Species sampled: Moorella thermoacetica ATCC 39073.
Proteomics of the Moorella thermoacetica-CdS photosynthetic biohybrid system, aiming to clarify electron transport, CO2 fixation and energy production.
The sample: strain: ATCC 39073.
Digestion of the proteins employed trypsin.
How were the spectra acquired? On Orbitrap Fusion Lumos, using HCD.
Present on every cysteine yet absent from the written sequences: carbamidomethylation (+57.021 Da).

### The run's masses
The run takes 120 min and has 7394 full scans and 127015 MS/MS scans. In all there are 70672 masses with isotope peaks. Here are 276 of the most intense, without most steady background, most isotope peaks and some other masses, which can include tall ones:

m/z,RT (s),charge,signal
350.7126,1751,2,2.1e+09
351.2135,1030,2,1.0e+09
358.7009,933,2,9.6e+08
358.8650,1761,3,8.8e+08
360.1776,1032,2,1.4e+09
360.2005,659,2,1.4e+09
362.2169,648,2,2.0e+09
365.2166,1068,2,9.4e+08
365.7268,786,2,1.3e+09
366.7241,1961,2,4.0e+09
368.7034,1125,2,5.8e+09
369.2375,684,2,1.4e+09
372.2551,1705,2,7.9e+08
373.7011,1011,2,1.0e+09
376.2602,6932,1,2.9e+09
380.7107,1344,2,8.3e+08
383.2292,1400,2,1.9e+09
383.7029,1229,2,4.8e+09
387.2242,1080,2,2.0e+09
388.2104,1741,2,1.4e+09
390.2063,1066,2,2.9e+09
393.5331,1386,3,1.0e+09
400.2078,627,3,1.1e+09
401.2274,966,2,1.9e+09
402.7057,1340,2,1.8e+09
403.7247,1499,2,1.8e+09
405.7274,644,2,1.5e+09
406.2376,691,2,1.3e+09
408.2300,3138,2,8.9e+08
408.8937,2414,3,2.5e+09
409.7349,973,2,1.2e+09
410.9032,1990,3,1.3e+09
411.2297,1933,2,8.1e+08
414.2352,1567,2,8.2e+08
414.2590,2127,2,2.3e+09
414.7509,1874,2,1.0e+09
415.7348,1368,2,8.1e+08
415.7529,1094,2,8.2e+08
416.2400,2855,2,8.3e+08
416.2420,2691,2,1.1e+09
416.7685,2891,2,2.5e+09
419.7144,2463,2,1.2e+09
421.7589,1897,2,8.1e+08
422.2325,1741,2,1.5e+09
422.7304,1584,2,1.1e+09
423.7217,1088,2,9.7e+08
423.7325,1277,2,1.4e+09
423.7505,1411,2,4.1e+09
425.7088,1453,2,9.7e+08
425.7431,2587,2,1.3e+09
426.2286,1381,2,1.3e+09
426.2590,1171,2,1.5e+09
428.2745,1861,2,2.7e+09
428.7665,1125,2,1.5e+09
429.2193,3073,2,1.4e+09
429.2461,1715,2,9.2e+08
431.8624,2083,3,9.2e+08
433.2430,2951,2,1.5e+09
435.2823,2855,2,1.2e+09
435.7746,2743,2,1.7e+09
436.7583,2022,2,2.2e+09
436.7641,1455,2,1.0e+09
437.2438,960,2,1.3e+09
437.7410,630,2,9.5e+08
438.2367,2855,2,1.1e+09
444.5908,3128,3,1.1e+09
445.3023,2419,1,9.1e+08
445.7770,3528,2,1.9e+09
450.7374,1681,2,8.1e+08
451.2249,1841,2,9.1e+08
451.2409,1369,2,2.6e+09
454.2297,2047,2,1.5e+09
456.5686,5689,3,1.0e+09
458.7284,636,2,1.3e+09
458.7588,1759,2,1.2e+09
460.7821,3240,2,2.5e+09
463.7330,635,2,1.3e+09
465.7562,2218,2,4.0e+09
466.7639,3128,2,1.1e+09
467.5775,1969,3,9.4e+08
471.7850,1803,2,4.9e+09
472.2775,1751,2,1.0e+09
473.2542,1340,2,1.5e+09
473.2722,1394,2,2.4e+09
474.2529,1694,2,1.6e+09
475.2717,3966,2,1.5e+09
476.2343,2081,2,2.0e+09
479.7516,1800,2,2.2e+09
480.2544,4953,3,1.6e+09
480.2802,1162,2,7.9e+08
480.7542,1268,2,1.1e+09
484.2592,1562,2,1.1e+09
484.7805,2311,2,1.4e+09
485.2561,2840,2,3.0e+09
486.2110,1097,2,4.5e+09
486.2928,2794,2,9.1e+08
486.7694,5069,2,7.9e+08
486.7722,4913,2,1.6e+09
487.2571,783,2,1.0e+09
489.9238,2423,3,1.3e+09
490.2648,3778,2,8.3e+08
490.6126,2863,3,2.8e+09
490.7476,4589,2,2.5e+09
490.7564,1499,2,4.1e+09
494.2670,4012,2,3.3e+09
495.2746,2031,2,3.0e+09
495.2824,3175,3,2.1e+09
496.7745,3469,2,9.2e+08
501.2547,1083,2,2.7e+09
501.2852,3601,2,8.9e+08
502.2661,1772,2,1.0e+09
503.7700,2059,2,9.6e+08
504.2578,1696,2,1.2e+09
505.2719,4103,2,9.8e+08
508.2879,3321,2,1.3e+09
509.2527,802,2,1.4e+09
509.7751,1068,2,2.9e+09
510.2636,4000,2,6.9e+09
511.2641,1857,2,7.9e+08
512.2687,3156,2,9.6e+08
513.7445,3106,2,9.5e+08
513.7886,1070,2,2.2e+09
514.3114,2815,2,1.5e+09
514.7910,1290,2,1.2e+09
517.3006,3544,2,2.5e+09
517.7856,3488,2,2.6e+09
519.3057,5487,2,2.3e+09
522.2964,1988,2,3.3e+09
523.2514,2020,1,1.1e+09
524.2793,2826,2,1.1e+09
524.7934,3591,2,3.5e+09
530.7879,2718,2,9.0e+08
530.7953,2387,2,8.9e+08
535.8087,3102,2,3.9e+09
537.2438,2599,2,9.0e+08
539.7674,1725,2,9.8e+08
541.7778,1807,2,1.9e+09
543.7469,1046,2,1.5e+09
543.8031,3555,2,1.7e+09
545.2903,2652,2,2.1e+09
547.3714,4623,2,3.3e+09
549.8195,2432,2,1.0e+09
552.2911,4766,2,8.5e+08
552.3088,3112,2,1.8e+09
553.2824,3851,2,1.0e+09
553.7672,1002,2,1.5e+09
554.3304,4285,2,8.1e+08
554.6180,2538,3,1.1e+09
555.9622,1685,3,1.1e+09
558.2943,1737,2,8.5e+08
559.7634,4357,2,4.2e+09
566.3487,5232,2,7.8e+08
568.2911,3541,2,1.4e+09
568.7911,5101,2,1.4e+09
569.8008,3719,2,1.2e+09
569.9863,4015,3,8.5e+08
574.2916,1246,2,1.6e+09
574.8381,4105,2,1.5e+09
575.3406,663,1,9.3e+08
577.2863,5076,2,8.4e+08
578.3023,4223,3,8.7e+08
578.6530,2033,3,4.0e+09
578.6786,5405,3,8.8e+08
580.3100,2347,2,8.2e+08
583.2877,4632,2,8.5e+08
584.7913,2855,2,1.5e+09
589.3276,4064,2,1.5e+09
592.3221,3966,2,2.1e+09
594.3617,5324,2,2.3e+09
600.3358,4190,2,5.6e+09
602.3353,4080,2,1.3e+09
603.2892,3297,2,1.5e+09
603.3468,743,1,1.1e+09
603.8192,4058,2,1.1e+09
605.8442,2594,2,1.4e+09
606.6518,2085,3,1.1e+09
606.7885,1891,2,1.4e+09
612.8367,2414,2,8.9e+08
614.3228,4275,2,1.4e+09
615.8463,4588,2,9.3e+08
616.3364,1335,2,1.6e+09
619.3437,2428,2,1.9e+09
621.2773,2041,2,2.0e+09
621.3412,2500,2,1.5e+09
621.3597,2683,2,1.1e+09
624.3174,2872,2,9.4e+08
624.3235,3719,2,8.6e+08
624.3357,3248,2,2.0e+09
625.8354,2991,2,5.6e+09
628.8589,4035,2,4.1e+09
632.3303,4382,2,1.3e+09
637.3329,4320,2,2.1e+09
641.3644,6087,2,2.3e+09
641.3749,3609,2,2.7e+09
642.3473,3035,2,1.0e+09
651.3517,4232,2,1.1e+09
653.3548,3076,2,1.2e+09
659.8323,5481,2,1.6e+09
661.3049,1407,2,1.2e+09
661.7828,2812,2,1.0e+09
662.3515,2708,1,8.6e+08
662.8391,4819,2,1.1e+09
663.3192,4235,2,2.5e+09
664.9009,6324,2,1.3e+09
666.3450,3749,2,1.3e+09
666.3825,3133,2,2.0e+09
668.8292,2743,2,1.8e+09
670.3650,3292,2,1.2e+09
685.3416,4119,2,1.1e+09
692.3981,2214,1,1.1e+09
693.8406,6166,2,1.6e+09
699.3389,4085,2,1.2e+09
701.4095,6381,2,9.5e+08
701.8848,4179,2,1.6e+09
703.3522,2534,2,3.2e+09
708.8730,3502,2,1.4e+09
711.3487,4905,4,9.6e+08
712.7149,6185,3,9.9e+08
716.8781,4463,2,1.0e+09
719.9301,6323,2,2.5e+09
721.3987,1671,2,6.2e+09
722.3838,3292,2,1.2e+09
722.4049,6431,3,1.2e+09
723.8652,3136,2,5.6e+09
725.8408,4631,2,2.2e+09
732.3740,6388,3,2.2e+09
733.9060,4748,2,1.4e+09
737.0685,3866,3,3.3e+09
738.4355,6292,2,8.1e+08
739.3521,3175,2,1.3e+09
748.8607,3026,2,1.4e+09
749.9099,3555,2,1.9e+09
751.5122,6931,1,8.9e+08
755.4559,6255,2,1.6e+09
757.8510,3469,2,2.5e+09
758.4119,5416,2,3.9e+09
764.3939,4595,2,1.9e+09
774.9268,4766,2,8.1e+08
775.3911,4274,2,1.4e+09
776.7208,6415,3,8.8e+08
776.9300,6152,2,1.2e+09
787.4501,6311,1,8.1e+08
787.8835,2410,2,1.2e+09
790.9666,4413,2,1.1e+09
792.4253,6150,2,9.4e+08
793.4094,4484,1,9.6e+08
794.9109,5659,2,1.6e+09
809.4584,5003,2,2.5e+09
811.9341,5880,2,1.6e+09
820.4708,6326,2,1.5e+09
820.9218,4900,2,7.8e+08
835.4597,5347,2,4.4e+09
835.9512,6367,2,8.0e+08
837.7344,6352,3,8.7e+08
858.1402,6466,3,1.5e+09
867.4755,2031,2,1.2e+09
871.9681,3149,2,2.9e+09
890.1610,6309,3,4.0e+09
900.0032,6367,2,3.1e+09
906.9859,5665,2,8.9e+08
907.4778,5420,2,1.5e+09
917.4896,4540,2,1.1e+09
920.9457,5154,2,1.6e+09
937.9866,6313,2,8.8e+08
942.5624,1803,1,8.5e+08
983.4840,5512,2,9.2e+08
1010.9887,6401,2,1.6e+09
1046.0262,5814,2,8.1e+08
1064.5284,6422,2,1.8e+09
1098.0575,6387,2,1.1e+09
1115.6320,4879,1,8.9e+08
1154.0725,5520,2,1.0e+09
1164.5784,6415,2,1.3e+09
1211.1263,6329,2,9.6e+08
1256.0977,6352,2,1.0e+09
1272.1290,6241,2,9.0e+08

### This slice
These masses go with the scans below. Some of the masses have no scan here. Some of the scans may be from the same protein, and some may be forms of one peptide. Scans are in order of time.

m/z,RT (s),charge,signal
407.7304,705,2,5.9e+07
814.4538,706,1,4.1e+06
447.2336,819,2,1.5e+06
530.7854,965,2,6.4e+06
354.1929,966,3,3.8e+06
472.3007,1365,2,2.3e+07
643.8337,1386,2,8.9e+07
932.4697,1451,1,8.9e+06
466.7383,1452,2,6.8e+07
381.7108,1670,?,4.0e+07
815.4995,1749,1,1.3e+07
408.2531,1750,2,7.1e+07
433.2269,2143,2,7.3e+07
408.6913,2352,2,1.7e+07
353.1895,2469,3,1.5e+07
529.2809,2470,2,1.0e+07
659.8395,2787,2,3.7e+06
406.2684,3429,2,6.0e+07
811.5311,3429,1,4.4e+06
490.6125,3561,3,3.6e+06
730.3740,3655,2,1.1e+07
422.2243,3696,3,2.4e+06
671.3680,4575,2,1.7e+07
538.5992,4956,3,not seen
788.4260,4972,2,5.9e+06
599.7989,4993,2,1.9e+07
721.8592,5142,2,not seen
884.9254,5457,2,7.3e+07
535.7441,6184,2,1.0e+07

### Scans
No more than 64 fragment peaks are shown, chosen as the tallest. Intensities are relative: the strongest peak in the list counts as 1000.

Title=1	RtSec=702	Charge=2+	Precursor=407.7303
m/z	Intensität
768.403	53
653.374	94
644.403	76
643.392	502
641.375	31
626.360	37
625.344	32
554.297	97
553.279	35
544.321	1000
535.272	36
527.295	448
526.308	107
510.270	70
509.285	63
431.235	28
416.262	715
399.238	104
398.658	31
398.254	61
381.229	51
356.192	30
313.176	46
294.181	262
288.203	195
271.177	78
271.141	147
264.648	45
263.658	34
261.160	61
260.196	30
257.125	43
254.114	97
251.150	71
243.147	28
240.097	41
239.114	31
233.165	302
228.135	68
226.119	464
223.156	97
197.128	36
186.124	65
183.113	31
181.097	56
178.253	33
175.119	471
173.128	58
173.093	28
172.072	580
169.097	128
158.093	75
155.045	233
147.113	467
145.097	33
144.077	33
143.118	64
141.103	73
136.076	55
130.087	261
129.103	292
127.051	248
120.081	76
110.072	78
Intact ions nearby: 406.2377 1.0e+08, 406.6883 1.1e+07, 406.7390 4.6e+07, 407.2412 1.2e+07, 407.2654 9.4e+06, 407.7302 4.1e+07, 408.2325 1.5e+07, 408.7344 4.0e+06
Annotation:
a2: 144.077
b2-NH3: 155.045
y1-NH3: 158.093
b2: 172.072
y1: 175.119
VQ internal: 228.135
a3: 243.147
b3-NH3: 254.114
QQ internal: 257.125
b3: 271.141
y2-NH3: 271.177
y2: 288.203
VQQ internal: 356.192
y3-H2O: 398.254
y3-NH3: 399.238
y3: 416.262
y4-H2O: 526.308
y4-NH3: 527.295
y4: 544.321
y5-NH3: 626.360
y5: 643.392
Putative peptide: GNVQQIR, 90%
Source protein: DNA-directed RNA polymerase subunit beta' (rpoC, Q2RFP0)

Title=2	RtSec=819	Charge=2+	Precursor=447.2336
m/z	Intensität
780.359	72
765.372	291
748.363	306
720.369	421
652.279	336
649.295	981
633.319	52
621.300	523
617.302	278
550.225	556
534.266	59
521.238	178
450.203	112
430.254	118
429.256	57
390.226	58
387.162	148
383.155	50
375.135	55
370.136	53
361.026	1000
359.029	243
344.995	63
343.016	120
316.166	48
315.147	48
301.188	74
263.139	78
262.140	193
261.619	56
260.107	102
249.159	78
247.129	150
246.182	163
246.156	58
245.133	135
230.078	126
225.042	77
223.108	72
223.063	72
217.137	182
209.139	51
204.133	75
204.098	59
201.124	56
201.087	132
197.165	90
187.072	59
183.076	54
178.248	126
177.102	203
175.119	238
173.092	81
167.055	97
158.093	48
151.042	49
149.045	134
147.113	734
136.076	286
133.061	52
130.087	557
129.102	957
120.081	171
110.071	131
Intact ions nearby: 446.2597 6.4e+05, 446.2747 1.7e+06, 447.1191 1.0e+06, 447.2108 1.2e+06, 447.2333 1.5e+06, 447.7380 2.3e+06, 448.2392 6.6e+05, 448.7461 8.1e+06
Annotation:
y1-H2O: 129.102
y1-NH3: 130.087
y1: 147.113
y2: 262.140
y4: 450.203
y5: 521.238
y6: 652.279
y7: 765.372
Putative peptide: KLMAGMDK, 99%
Source protein: DNA-directed RNA polymerase subunit beta' (rpoC, Q2RFP0)
Looks chimeric with: DRDYVVK, 2+, precursor 447.74. Ions: y2 246.182, b3 387.162, b4 550.225, b5 649.295, b6 748.363

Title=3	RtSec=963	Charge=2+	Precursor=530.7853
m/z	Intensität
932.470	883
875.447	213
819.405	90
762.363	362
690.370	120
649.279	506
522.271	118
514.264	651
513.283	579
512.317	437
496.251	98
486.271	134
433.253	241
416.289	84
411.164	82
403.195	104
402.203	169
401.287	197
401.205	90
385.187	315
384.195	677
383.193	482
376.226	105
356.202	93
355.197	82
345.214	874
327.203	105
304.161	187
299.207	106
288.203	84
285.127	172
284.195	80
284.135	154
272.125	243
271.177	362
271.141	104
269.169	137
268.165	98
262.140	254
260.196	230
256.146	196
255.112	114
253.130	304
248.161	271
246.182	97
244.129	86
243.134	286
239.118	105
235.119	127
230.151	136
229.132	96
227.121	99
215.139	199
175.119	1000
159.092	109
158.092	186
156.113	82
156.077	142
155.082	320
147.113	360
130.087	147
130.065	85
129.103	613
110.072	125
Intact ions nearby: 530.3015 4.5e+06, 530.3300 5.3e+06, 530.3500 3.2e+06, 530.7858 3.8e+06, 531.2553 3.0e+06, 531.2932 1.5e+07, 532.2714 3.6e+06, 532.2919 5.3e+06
Annotation:
y1-NH3: 158.092
y1: 175.119
GLI internal: 284.195
b3: 299.207
y2: 304.161
parent-NH3++: 522.271
y5: 649.279
y6: 762.363
y7: 875.447
y8: 932.470
Putative peptide: KGLISEEER, 99%
Source protein: DNA-directed RNA polymerase subunit beta' (rpoC, Q2RFP0)

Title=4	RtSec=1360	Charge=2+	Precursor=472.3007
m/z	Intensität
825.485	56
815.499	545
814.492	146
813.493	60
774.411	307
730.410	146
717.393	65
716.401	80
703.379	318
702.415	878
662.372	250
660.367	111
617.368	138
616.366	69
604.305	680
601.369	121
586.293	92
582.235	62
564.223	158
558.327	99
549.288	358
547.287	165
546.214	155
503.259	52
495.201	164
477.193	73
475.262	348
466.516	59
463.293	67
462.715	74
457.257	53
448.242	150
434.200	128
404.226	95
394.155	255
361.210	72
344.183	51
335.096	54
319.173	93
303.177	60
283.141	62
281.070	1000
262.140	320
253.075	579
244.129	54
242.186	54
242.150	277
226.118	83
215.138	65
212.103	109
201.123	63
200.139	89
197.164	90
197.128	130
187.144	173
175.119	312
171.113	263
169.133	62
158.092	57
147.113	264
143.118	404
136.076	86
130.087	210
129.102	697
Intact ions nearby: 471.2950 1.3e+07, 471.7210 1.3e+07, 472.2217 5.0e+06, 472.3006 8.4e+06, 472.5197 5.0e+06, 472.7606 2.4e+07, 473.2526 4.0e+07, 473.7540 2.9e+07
Annotation:
y1-NH3: 158.092
y1: 175.119
b2: 242.186
parent-H2O++: 463.293
y5: 601.369
y6: 702.415
y7: 815.499
Putative peptide: KLTEIIAR, 75%; else something else, 25%
Source protein: DNA-directed RNA polymerase subunit beta' (rpoC, Q2RFP0), if the peptide is right
Looks chimeric with: GLAVEATAGR, 2+, precursor 472.76. Ions: b2 171.113, b3 242.150, y3 303.177, y4 404.226, y5 475.262, y6 604.305, y8 774.411

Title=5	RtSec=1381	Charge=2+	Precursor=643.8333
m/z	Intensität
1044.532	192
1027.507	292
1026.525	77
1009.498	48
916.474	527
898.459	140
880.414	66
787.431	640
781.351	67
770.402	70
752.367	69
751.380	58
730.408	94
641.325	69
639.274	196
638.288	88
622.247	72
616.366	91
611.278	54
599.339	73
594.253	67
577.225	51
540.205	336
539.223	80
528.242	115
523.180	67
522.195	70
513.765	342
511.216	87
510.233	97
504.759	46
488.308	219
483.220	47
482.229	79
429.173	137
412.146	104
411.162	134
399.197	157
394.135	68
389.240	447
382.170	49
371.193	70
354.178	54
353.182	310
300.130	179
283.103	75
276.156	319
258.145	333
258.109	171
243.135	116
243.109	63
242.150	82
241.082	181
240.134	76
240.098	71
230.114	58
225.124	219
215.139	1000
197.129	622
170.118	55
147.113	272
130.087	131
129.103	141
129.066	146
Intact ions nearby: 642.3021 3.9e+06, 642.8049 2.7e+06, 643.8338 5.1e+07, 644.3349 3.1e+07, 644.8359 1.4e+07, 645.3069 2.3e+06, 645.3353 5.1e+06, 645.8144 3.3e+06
Annotation:
y1-H2O: 129.103
y1-NH3: 130.087
y1: 147.113
a2: 215.139
b2-H2O: 225.124
QE-CO internal: 230.114
QE-H2O internal: 240.098
IQ internal: 242.150
NQ internal: 243.109
b2: 243.135
QE internal: 258.109
y2-H2O: 258.145
y2: 276.156
GNQ internal: 300.130
b3-H2O: 353.182
b3: 371.193
y3: 389.240
GNQV internal: 399.197
QEGN internal: 429.173
b4-H2O: 482.229
y4: 488.308
y9-H2O++: 513.765
y5-NH3: 599.339
y5: 616.366
y6: 730.408
y7-NH3: 770.402
b7-H2O: 781.351
y7: 787.431
b8-H2O: 880.414
y8-H2O: 898.459
y8: 916.474
y9-H2O: 1026.525
y9-NH3: 1027.507
y9: 1044.532
Putative peptide: EIQEGNQVIEK, 99%
Source protein: DNA-directed RNA polymerase subunit beta' (rpoC, Q2RFP0)

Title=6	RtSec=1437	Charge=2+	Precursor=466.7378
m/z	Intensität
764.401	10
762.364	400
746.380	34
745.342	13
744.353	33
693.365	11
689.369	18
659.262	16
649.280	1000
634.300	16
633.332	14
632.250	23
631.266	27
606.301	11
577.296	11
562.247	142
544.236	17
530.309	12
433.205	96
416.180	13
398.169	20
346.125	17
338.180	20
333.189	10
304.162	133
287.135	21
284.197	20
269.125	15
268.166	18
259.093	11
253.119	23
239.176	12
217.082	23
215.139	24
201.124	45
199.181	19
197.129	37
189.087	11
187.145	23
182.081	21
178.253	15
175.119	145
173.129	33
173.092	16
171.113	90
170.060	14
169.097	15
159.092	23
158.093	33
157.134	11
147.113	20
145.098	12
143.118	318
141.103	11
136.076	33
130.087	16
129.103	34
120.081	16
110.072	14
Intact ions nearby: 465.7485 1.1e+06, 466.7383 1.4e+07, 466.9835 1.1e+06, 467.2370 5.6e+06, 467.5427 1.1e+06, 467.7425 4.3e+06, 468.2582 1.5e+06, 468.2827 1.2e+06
Compared with scan 3, this peptide measures about 128.10 Da lighter. The peaks in common include that scan's y1, y2, y5 and y6. Moved by the same mass: scan 3's b3 to 171.113 (b2 here).
Annotation:
a2: 143.118
y1-NH3: 158.093
b2: 171.113
IS-CO internal: 173.129
y1: 175.119
SE-CO internal: 189.087
IS internal: 201.124
SE internal: 217.082
EE internal: 259.093
b3: 284.197
y2-NH3: 287.135
y2: 304.162
SEE internal: 346.125
y3-NH3: 416.180
y3: 433.205
y4-H2O: 544.236
y4: 562.247
y5-H2O: 631.266
y5-NH3: 632.250
y5: 649.280
y6-H2O: 744.353
y6-NH3: 745.342
y6: 762.364
Putative peptide: GLISEEER, 99%
Source protein: DNA-directed RNA polymerase subunit beta' (rpoC, Q2RFP0)

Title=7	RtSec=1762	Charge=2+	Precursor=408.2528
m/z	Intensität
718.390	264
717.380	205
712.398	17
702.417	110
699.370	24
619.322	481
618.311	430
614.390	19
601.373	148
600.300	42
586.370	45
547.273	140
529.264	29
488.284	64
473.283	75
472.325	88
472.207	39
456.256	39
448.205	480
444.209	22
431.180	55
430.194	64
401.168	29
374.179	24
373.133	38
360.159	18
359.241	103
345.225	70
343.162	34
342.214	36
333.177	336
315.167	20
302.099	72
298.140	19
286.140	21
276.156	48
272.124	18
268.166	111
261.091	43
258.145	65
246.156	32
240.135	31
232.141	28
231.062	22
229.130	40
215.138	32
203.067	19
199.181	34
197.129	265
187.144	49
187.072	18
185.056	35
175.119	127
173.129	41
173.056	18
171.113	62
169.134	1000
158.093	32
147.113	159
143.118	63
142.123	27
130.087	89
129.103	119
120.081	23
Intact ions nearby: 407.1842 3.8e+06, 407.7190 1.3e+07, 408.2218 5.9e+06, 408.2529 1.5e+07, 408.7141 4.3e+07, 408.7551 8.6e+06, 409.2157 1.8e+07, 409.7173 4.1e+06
Annotation:
y1-NH3: 158.093
y1: 175.119
a2: 187.144
b2-H2O: 197.129
b2: 215.138
y2-NH3: 229.130
y2: 246.156
y3-NH3: 342.214
y3: 359.241
y4: 472.325
y5: 601.373
y6: 702.417
Putative peptide: LTEIIAR, 99%
Source protein: DNA-directed RNA polymerase subunit beta' (rpoC, Q2RFP0)
Looks chimeric with: DDLQLGR, 2+, precursor 408.71. Ions: b2 231.062, y2 232.141, y3 345.225, b4 472.207, y4 473.283, y5 586.370

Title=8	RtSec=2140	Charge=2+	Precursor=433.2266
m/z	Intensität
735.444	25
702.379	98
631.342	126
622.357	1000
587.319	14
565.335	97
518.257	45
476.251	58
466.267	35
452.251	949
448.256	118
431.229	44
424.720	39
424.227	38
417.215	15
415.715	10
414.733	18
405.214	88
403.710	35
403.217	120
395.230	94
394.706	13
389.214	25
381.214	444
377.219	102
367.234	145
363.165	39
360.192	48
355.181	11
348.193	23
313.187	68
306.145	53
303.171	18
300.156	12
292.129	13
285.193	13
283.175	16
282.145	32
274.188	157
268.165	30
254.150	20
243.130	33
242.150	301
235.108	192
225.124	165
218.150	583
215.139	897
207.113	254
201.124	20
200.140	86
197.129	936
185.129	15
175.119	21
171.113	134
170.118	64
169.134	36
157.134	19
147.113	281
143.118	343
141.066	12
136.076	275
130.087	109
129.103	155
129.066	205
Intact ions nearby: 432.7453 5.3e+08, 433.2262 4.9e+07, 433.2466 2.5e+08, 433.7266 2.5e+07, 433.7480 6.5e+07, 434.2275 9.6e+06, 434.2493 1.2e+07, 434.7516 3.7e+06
Annotation:
imm(Y): 136.076
y1: 175.119
a2: 207.113
b2: 235.108
y2: 274.188
b3: 348.193
y3: 389.214
y4: 518.257
y5: 631.342
y6: 702.379
Putative peptide: YALEDVR, 90%
Source protein: DNA-directed RNA polymerase subunit beta' (rpoC, Q2RFP0)
Looks chimeric with: EIGLAYAK, 2+, precursor 432.74. Ions: y1 147.113, y2 218.150, b3 300.156, y3 381.214, y4 452.251, y5 565.335, y6 622.357, y7 735.444

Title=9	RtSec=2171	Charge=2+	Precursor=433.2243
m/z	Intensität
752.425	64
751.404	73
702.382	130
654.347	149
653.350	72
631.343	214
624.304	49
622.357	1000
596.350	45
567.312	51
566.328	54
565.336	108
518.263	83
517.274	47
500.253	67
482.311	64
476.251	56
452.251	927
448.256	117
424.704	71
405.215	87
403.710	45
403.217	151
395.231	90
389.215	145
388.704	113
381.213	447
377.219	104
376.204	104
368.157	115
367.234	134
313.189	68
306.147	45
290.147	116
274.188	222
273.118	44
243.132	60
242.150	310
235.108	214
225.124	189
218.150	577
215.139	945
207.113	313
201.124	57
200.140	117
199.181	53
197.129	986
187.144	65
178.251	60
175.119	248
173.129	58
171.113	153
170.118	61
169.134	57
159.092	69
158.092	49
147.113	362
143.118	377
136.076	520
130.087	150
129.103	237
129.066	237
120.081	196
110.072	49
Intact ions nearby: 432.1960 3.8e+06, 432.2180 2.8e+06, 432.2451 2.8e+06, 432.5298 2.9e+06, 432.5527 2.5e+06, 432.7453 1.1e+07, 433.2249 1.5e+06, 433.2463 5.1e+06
Same precursor as scan 8. Shared peaks include scan 8's b2, y1, y2, y3, y5 and y6.
Annotation:
imm(Y): 136.076
y1-NH3: 158.092
y1: 175.119
a2: 207.113
b2: 235.108
y2: 274.188
y3: 389.215
y5: 631.343
y6: 702.382
Putative peptide: YALEDVR, 99%
Source protein: DNA-directed RNA polymerase subunit beta' (rpoC, Q2RFP0)
Looks chimeric with: EIGLAYAK, 2+, precursor 432.75. Ions: y1 147.113, y2 218.150, b2 243.132, y3 381.213, y4 452.251, y5 565.336, y6 622.357

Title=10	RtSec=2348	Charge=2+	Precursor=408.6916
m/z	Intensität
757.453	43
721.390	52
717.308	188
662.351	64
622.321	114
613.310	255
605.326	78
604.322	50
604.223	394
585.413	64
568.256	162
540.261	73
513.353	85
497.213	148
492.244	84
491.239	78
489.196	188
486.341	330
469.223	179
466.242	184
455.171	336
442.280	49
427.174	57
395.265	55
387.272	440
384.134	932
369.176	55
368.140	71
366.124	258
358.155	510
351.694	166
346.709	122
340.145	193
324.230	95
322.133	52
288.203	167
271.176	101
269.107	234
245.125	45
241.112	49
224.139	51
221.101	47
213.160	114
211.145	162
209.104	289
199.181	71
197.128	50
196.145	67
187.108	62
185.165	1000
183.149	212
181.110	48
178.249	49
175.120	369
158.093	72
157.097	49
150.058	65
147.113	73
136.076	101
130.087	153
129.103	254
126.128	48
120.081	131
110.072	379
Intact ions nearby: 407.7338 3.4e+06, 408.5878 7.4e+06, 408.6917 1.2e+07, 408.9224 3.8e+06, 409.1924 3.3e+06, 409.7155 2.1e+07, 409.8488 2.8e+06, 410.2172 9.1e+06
Annotation:
imm(H): 110.072
y1: 150.058
a2: 185.165
b2: 213.160
y3-H2O: 340.145
y3: 358.155
DMH internal: 384.134
DMHA internal: 455.171
y4: 489.196
y5: 604.223
y6: 717.308
Putative peptide: VIDMHAM, 98%
Source protein: DNA-directed RNA polymerase subunit beta' (rpoC, Q2RFP0)

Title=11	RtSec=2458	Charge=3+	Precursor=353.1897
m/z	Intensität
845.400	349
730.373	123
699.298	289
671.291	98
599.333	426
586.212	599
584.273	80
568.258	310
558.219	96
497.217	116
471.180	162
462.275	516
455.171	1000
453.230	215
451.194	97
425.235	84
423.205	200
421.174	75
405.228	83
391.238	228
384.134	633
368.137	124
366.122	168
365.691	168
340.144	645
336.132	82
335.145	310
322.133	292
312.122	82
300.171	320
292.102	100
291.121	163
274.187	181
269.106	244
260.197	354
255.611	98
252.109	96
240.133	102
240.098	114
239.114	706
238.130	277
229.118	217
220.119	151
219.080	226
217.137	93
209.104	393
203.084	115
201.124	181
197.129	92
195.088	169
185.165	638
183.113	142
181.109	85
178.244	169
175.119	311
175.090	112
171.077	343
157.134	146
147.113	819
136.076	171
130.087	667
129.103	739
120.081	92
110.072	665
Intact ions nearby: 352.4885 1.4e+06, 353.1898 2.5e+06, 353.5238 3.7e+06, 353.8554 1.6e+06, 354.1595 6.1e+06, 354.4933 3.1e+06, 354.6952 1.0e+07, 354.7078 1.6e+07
Compared with scan 10, this peptide measures about 241.18 Da heavier. Moved by the same mass: that scan's y1 to 391.238 (y3 here), y3 to 599.333 (y5 here), y4 to 730.373 (y6 here), y5 to 845.400 (y7 here).
Annotation:
imm(H): 110.072
y1-H2O: 129.103
y1-NH3: 130.087
y1: 147.113
a2: 185.165
y2: 260.197
y5++: 300.171
MHA internal: 340.144
y6++: 365.691
DMH internal: 384.134
y3: 391.238
y7++: 423.205
HAMI internal: 453.230
DMHA internal: 455.171
y4: 462.275
IDMH internal: 497.217
y5: 599.333
y6: 730.373
y7: 845.400
Putative peptide: VIDMHAMIK, 99%
Source protein: DNA-directed RNA polymerase subunit beta' (rpoC, Q2RFP0)

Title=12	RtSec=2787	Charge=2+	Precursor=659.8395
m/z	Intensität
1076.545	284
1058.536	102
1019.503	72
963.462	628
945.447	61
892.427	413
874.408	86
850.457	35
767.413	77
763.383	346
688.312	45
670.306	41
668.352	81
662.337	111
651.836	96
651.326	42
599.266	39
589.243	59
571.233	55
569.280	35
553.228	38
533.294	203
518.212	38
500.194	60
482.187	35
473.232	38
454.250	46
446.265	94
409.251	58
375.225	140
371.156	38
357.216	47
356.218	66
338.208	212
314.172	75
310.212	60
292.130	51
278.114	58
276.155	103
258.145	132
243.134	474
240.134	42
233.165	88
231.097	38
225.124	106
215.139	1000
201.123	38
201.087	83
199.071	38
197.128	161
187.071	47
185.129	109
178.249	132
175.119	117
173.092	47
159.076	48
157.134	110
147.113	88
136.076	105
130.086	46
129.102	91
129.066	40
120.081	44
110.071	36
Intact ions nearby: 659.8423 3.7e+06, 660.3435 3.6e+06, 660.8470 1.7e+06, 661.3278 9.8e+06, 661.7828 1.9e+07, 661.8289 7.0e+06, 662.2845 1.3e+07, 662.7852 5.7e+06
Annotation:
y1-H2O: 129.102
y1-NH3: 130.086
y1: 147.113
IA-CO internal: 157.134
SA internal: 159.076
AE-CO internal: 173.092
IA internal: 185.129
AE internal: 201.087
a2: 215.139
b2-H2O: 225.124
ET internal: 231.097
b2: 243.134
y2-H2O: 258.145
y2: 276.155
IAE internal: 314.172
b3-H2O: 338.208
b3: 356.218
y3-H2O: 357.216
y3: 375.225
y4: 446.265
y9-H2O++: 473.232
y5: 533.294
parent-NH3++: 651.326
y6: 662.337
y7: 763.383
y8-H2O: 874.408
y8: 892.427
y9-H2O: 945.447
y9: 963.462
y10-H2O: 1058.536
y10: 1076.545
Putative peptide: EIIAETESAVEK, 99%
Source protein: DNA-directed RNA polymerase subunit beta' (rpoC, Q2RFP0)

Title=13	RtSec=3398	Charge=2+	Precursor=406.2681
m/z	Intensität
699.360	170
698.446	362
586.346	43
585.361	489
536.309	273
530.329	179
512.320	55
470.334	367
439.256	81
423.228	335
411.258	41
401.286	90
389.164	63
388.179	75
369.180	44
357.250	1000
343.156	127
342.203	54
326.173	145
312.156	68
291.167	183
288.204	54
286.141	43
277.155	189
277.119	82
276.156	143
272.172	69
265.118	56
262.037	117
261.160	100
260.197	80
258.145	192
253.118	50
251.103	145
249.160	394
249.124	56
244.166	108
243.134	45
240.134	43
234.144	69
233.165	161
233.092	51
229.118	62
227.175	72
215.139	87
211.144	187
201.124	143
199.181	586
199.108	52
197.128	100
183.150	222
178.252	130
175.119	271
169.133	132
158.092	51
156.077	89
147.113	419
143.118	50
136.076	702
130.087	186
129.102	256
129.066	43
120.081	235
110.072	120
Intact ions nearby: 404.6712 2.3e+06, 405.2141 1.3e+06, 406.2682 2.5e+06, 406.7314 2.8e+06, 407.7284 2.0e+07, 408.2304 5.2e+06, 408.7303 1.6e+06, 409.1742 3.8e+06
Annotation:
y1-H2O: 129.102
y1-NH3: 130.087
y1: 147.113
a2: 199.181
b2: 227.175
y2: 260.197
DLP internal: 326.173
b3: 342.203
y3: 357.250
IDLP internal: 439.256
y4: 470.334
y5: 585.361
y6: 698.446
Putative peptide: IIDLPIK, 99%
Source protein: DNA-directed RNA polymerase subunit beta' (rpoC, Q2RFP0)

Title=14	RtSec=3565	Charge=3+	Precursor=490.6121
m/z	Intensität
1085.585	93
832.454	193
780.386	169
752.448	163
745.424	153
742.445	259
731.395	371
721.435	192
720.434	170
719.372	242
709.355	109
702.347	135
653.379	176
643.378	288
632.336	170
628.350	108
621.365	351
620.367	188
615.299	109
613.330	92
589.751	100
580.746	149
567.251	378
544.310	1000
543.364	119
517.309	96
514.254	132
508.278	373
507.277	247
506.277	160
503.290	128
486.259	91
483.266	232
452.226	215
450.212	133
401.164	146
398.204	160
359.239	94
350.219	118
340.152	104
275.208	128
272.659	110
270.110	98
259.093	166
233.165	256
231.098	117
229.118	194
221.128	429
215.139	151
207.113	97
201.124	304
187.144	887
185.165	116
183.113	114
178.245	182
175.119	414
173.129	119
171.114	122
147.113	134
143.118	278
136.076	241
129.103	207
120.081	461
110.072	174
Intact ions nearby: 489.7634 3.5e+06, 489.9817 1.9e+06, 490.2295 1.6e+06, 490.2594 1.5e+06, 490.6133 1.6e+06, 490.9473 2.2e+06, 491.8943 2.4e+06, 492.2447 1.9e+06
Annotation:
y1-H2O: 129.103
y1: 147.113
a2: 187.144
b2: 215.139
PGD internal: 270.110
y5++: 272.659
y2: 275.208
PGDK internal: 398.204
GIDD internal: 401.164
y5: 544.310
b6: 615.299
y12++: 628.350
y6: 643.378
y7: 742.445
y10: 1085.585
Putative peptide: TIGIDDIVVPGDKK, 99%
Source protein: DNA-directed RNA polymerase subunit beta' (rpoC, Q2RFP0)

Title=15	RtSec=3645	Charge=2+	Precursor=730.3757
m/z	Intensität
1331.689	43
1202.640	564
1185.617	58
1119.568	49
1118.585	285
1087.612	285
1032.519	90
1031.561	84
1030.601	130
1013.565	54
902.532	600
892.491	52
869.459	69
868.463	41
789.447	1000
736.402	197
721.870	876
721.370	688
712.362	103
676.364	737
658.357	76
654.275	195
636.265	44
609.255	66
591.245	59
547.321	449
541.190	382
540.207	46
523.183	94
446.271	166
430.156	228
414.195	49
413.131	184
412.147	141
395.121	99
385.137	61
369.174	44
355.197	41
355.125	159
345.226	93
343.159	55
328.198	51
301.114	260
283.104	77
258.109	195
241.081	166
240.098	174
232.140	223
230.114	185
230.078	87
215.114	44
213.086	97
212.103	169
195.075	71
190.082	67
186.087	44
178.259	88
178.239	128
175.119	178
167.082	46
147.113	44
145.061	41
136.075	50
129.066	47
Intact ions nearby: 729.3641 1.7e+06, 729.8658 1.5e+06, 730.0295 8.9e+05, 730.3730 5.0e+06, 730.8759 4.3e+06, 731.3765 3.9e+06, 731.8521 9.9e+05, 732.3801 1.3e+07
Annotation:
y1: 175.119
GQ internal: 186.087
y2-NH3: 215.114
a2: 230.114
y2: 232.140
b2-H2O: 240.098
b2-NH3: 241.081
b2: 258.109
DGQ internal: 301.114
y3-NH3: 328.198
y3: 345.226
b3-H2O: 355.125
b4-H2O: 412.147
b4-NH3: 413.131
b4: 430.156
y4: 446.271
b5-H2O: 540.207
b5-NH3: 541.190
y5: 547.321
b6-NH3: 654.275
y6-H2O: 658.357
y6: 676.364
parent-H2O++: 721.370
parent-H2O++ isotope: 721.870
y7: 789.447
y8: 902.532
y9-NH3: 1013.565
y10: 1087.612
y11-NH3: 1185.617
y11: 1202.640
y12: 1331.689
Putative peptide: QEDGQLLETTIGR, 50%; else QEDGQILETTIGR, 50%
Source protein: DNA-directed RNA polymerase subunit beta' (rpoC, Q2RFP0)

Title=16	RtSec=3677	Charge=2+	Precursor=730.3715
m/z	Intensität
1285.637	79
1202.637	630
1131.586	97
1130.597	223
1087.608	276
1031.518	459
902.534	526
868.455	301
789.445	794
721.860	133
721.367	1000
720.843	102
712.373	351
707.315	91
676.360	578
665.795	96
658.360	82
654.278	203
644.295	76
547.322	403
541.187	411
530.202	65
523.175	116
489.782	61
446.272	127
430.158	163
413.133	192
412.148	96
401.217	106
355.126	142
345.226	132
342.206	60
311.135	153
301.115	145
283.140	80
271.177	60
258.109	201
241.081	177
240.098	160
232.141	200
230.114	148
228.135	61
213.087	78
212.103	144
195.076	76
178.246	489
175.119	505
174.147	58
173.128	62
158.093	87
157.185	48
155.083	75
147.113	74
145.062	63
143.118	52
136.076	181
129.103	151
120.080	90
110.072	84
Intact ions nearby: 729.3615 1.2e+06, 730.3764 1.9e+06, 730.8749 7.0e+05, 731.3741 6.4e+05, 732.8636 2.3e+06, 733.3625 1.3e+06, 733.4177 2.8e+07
Annotation:
y1-NH3: 158.093
y1: 175.119
a2: 230.114
y2: 232.141
b2-H2O: 240.098
b2-NH3: 241.081
b2: 258.109
DGQ internal: 301.115
y3: 345.226
b3-H2O: 355.126
b4-H2O: 412.148
b4-NH3: 413.133
b4: 430.158
y4: 446.272
b5-NH3: 541.187
y5: 547.322
b6-NH3: 654.278
y6-H2O: 658.360
y6: 676.360
parent-H2O++: 721.367
parent-NH3++: 721.860
y7: 789.445
y8: 902.534
y10: 1087.608
y11: 1202.637
b12: 1285.637
Putative peptide: QEDGQLLETTIGR, 50%; else QEDGQILETTIGR, 50%
Source protein: DNA-directed RNA polymerase subunit beta' (rpoC, Q2RFP0)

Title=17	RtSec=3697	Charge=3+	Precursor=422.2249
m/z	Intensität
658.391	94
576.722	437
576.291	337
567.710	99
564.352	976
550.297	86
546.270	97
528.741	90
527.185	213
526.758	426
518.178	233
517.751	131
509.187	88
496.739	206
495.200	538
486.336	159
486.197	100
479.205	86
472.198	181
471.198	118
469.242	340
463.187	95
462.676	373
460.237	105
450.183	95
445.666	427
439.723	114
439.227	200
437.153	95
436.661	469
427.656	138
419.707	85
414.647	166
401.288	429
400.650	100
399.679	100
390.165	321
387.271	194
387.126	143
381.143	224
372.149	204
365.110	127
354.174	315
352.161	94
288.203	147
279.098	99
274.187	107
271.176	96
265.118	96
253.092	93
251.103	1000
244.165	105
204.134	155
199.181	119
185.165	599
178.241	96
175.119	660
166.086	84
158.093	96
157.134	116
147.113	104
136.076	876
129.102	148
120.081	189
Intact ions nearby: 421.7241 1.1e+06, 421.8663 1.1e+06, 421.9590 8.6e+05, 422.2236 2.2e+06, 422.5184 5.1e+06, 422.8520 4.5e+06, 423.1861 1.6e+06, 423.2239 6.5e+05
Annotation:
y1-NH3: 158.093
y1: 175.119
a2: 185.165
y2: 274.187
y3: 387.271
y7++: 419.707
y8-H2O++: 460.237
y8++: 469.242
y4: 486.336
y9-H2O++: 517.751
y9++: 526.758
y10++: 576.291
Putative peptide: LVDVAQDVIVR with a calcium ion in place of two protons (+37.947 Da) (unlocalised), 90%
Source protein: DNA-directed RNA polymerase subunit beta' (rpoC, Q2RFP0)

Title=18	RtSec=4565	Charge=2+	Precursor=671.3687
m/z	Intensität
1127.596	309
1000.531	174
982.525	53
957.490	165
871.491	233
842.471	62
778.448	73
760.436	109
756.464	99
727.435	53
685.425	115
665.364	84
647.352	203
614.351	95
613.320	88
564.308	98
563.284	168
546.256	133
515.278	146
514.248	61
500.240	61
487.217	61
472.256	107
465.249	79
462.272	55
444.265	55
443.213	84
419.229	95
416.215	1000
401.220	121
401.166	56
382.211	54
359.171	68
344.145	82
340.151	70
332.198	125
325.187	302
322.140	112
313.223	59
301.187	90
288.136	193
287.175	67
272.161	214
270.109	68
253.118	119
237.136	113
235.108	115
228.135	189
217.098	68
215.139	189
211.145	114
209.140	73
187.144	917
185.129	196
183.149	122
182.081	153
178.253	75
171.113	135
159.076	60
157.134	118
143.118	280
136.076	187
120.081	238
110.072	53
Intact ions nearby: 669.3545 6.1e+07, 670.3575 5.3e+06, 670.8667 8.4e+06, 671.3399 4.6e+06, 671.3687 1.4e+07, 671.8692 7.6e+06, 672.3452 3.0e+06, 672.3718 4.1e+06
Against scan 14, the neutral mass is about 128.09 Da lighter. Shared peaks include scan 14's b2. Moved by the same mass: that scan's y5 to 416.215 (y4 here), y6 to 515.278 (y5 here), y7 to 614.351 (y6 here), y10 to 957.490 (y9 here).
Annotation:
a2: 187.144
b2: 215.139
PGD internal: 270.109
b3: 272.161
IDD internal: 344.145
GIDD internal: 401.166
y4: 416.215
DDIV internal: 443.213
y5: 515.278
y6: 614.351
y7: 727.435
y8: 842.471
y9: 957.490
y11: 1127.596
Putative peptide: TIGIDDIVVPGDK, 99%
Source protein: DNA-directed RNA polymerase subunit beta' (rpoC, Q2RFP0)

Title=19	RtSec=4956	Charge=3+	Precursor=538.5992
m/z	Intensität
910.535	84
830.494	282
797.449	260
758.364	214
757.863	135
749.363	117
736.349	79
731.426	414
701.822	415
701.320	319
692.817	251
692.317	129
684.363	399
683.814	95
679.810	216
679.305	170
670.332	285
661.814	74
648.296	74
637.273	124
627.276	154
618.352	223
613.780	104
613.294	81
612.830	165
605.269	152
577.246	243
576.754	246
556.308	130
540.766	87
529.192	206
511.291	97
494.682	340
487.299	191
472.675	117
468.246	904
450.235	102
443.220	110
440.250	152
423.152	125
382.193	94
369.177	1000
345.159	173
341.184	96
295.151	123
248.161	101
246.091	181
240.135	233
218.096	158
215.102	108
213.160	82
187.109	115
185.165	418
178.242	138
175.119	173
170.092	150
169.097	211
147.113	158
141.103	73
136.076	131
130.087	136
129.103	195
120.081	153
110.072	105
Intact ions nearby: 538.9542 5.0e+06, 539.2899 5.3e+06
Annotation:
y1-H2O: 129.103
y1-NH3: 130.087
y1: 147.113
a2: 185.165
b2: 213.160
y2: 248.161
y12-H2O++: 692.317
y12++: 701.320
y12++ isotope: 701.822
y13++: 757.863
y13++ isotope: 758.364
Putative peptide: VISLWNNATDTLTK with a calcium ion in place of two protons (+37.947 Da) (unlocalised), 35%; else something else, 65%
Source protein: DNA-directed RNA polymerase subunit beta' (rpoC, Q2RFP0), if the peptide is right

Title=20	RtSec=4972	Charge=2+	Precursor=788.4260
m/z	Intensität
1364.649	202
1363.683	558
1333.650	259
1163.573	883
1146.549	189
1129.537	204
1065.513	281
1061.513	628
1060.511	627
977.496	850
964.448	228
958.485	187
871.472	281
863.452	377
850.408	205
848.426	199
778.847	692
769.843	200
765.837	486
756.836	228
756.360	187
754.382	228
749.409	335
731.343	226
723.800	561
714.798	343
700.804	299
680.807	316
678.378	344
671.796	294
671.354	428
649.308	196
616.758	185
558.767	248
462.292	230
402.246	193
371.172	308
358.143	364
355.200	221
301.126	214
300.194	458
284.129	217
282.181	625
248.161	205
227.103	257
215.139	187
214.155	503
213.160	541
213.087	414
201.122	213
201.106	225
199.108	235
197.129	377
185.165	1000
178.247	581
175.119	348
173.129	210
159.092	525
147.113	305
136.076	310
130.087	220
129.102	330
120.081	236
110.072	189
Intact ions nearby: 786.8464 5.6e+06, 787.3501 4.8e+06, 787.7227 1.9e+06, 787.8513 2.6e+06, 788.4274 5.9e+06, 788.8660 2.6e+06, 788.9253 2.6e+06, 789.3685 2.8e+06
Annotation:
y1-H2O: 129.102
y1-NH3: 130.087
y1: 147.113
imm(W): 159.092
a2: 185.165
b2: 213.160
y2: 248.161
b3-H2O: 282.181
b3: 300.194
y4: 462.292
y6: 678.378
y7: 749.409
y8: 863.452
y9: 977.496
y10-NH3: 1146.549
y10: 1163.573
y12: 1363.683
Putative peptide: VISLWNNATDTLTK, 99%
Source protein: DNA-directed RNA polymerase subunit beta' (rpoC, Q2RFP0)

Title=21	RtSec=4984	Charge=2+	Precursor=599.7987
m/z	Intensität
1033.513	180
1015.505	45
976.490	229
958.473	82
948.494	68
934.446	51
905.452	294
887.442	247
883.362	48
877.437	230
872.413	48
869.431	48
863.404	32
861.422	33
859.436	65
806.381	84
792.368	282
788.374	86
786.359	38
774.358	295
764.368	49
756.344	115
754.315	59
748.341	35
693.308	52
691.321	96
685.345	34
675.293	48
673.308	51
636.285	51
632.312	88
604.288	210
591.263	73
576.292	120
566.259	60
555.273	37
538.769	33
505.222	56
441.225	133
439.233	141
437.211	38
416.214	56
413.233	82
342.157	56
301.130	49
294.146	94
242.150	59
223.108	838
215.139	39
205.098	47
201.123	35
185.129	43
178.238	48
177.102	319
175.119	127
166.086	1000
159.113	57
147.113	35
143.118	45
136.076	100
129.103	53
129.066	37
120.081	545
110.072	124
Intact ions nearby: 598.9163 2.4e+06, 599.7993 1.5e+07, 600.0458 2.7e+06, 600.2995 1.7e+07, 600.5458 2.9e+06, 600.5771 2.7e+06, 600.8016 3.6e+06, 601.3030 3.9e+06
Annotation:
imm(H): 110.072
imm(F): 120.081
AG internal: 129.066
a2: 129.103
imm(Y): 136.076
y1: 166.086
LA internal: 185.129
y2-H2O: 205.098
TL internal: 215.139
y2: 223.108
LAG internal: 242.150
y3: 294.146
HY internal: 301.130
GFH internal: 342.157
a4: 413.233
b4: 441.225
GFHY internal: 505.222
a5: 576.292
b5: 604.288
b6-H2O: 673.308
b6: 691.321
b7-H2O: 774.358
b7: 792.368
b8-H2O: 887.442
b8: 905.452
a9: 948.494
b9-H2O: 958.473
b9: 976.490
b10-H2O: 1015.505
b10: 1033.513
Putative peptide: VGFHYSTLAGF, 99%
Source protein: DNA-directed RNA polymerase subunit beta' (rpoC, Q2RFP0)

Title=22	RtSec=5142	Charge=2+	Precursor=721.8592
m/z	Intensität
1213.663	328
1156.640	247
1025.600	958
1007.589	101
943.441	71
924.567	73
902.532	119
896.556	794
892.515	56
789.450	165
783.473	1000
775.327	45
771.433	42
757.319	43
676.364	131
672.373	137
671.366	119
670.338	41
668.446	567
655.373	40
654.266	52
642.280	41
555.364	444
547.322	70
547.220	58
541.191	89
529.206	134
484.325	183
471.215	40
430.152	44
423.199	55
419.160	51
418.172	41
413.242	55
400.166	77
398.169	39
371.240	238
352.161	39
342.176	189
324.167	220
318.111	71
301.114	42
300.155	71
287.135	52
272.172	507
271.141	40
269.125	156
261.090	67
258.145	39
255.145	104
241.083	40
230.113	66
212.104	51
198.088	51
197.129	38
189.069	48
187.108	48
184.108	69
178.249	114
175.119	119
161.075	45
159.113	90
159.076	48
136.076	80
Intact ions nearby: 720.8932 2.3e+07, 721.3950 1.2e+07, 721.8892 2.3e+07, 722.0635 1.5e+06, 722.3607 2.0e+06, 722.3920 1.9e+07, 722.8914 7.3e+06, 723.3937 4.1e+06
Annotation:
y1: 175.119
b2: 241.083
b5: 541.191
y5: 547.322
y6: 676.364
y7-H2O: 771.433
y7: 789.450
y8: 902.532
Putative peptide: (-17.03)-QEDGQLLETTIGR, 45%; else (-17.03)-QEDGQILETTIGR, 45%
Source protein: DNA-directed RNA polymerase subunit beta' (rpoC, Q2RFP0)
Looks chimeric with: AGTGMEIDIALVPR, 2+, precursor 721.89. Ions: b3 230.113, y2 272.172, b4 287.135, y3 371.240, y4 484.325, b6 547.220, y5 555.364, y6 668.446, b8 775.327, y7 783.473, y8 896.556, y9 1025.600, y10 1156.640, y11 1213.663

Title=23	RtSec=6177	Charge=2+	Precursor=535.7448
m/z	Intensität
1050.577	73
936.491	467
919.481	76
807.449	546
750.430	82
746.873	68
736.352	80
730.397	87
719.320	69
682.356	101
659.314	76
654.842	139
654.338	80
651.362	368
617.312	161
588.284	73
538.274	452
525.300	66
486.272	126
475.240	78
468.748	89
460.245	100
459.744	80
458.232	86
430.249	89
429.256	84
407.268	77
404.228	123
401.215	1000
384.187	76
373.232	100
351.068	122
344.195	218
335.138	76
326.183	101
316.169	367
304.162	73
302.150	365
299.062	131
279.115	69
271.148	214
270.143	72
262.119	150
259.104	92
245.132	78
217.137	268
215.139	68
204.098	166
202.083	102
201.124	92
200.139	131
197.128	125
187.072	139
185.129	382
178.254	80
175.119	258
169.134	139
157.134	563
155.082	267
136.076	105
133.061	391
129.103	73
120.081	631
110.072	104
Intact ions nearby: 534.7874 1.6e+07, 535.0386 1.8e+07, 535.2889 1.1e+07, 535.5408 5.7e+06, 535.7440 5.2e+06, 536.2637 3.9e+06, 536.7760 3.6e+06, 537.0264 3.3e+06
Annotation:
imm(F): 120.081
y1: 133.061
y2-NH3: 187.072
y2: 204.098
b2: 262.119
y3: 335.138
b5-NH3: 588.284
b6-NH3: 719.320
b6: 736.352
Putative peptide: FNPVFMMAN, 85%; else something else, 15%
Source protein: DNA-directed RNA polymerase subunit beta' (rpoC, Q2RFP0)

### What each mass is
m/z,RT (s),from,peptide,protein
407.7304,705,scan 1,GNVQQIR,rpoC
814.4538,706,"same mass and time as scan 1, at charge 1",GNVQQIR,rpoC
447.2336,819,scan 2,KLMAGMDK,rpoC
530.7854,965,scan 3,KGLISEEER,rpoC
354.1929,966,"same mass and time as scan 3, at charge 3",KGLISEEER,rpoC
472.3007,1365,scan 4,KLTEIIAR (uncertain),"rpoC, if the peptide is right"
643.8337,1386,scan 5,EIQEGNQVIEK,rpoC
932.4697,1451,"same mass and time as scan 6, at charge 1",GLISEEER,rpoC
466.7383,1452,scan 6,GLISEEER,rpoC
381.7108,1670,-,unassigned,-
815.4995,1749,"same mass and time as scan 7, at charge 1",LTEIIAR,rpoC
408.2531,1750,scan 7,LTEIIAR,rpoC
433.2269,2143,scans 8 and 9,YALEDVR,rpoC
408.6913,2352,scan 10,VIDMHAM,rpoC
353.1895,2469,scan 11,VIDMHAMIK,rpoC
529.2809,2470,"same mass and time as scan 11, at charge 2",VIDMHAMIK,rpoC
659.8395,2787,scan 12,EIIAETESAVEK,rpoC
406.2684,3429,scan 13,IIDLPIK,rpoC
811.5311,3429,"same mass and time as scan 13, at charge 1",IIDLPIK,rpoC
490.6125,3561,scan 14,TIGIDDIVVPGDKK,rpoC
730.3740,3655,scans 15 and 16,QEDGQLLETTIGR (I or L uncertain),rpoC
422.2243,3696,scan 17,LVDVAQDVIVR + a calcium ion in place of two protons (+37.947 Da) (site open),rpoC
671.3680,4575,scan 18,TIGIDDIVVPGDK,rpoC
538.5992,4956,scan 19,VISLWNNATDTLTK with a calcium ion in place of two protons (+37.947 Da) (unlocalised) (only a guess),"rpoC, if the peptide is right"
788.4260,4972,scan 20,VISLWNNATDTLTK,rpoC
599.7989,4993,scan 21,VGFHYSTLAGF,rpoC
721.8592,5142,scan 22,(-17.03)-QEDGQLLETTIGR (I or L uncertain),rpoC
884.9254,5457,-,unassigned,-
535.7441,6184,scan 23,FNPVFMMAN,rpoC

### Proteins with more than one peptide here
- Scans 1, 2, 3, 5, 6, 7, 8, 9, 10, 11, 12, 13, 14, 15, 16, 17, 18, 20, 21, 22 and 23: 18 peptides of DNA-directed RNA polymerase subunit beta' (rpoC, Q2RFP0). These scans cover residues 530-538, 541-553, 578-584, 604-640, 647-655, 659-689, 694-700, 716-722, 762-772, 786-796 and 805-811 of its 1164 residues. Scans 4 and 19 may belong here too.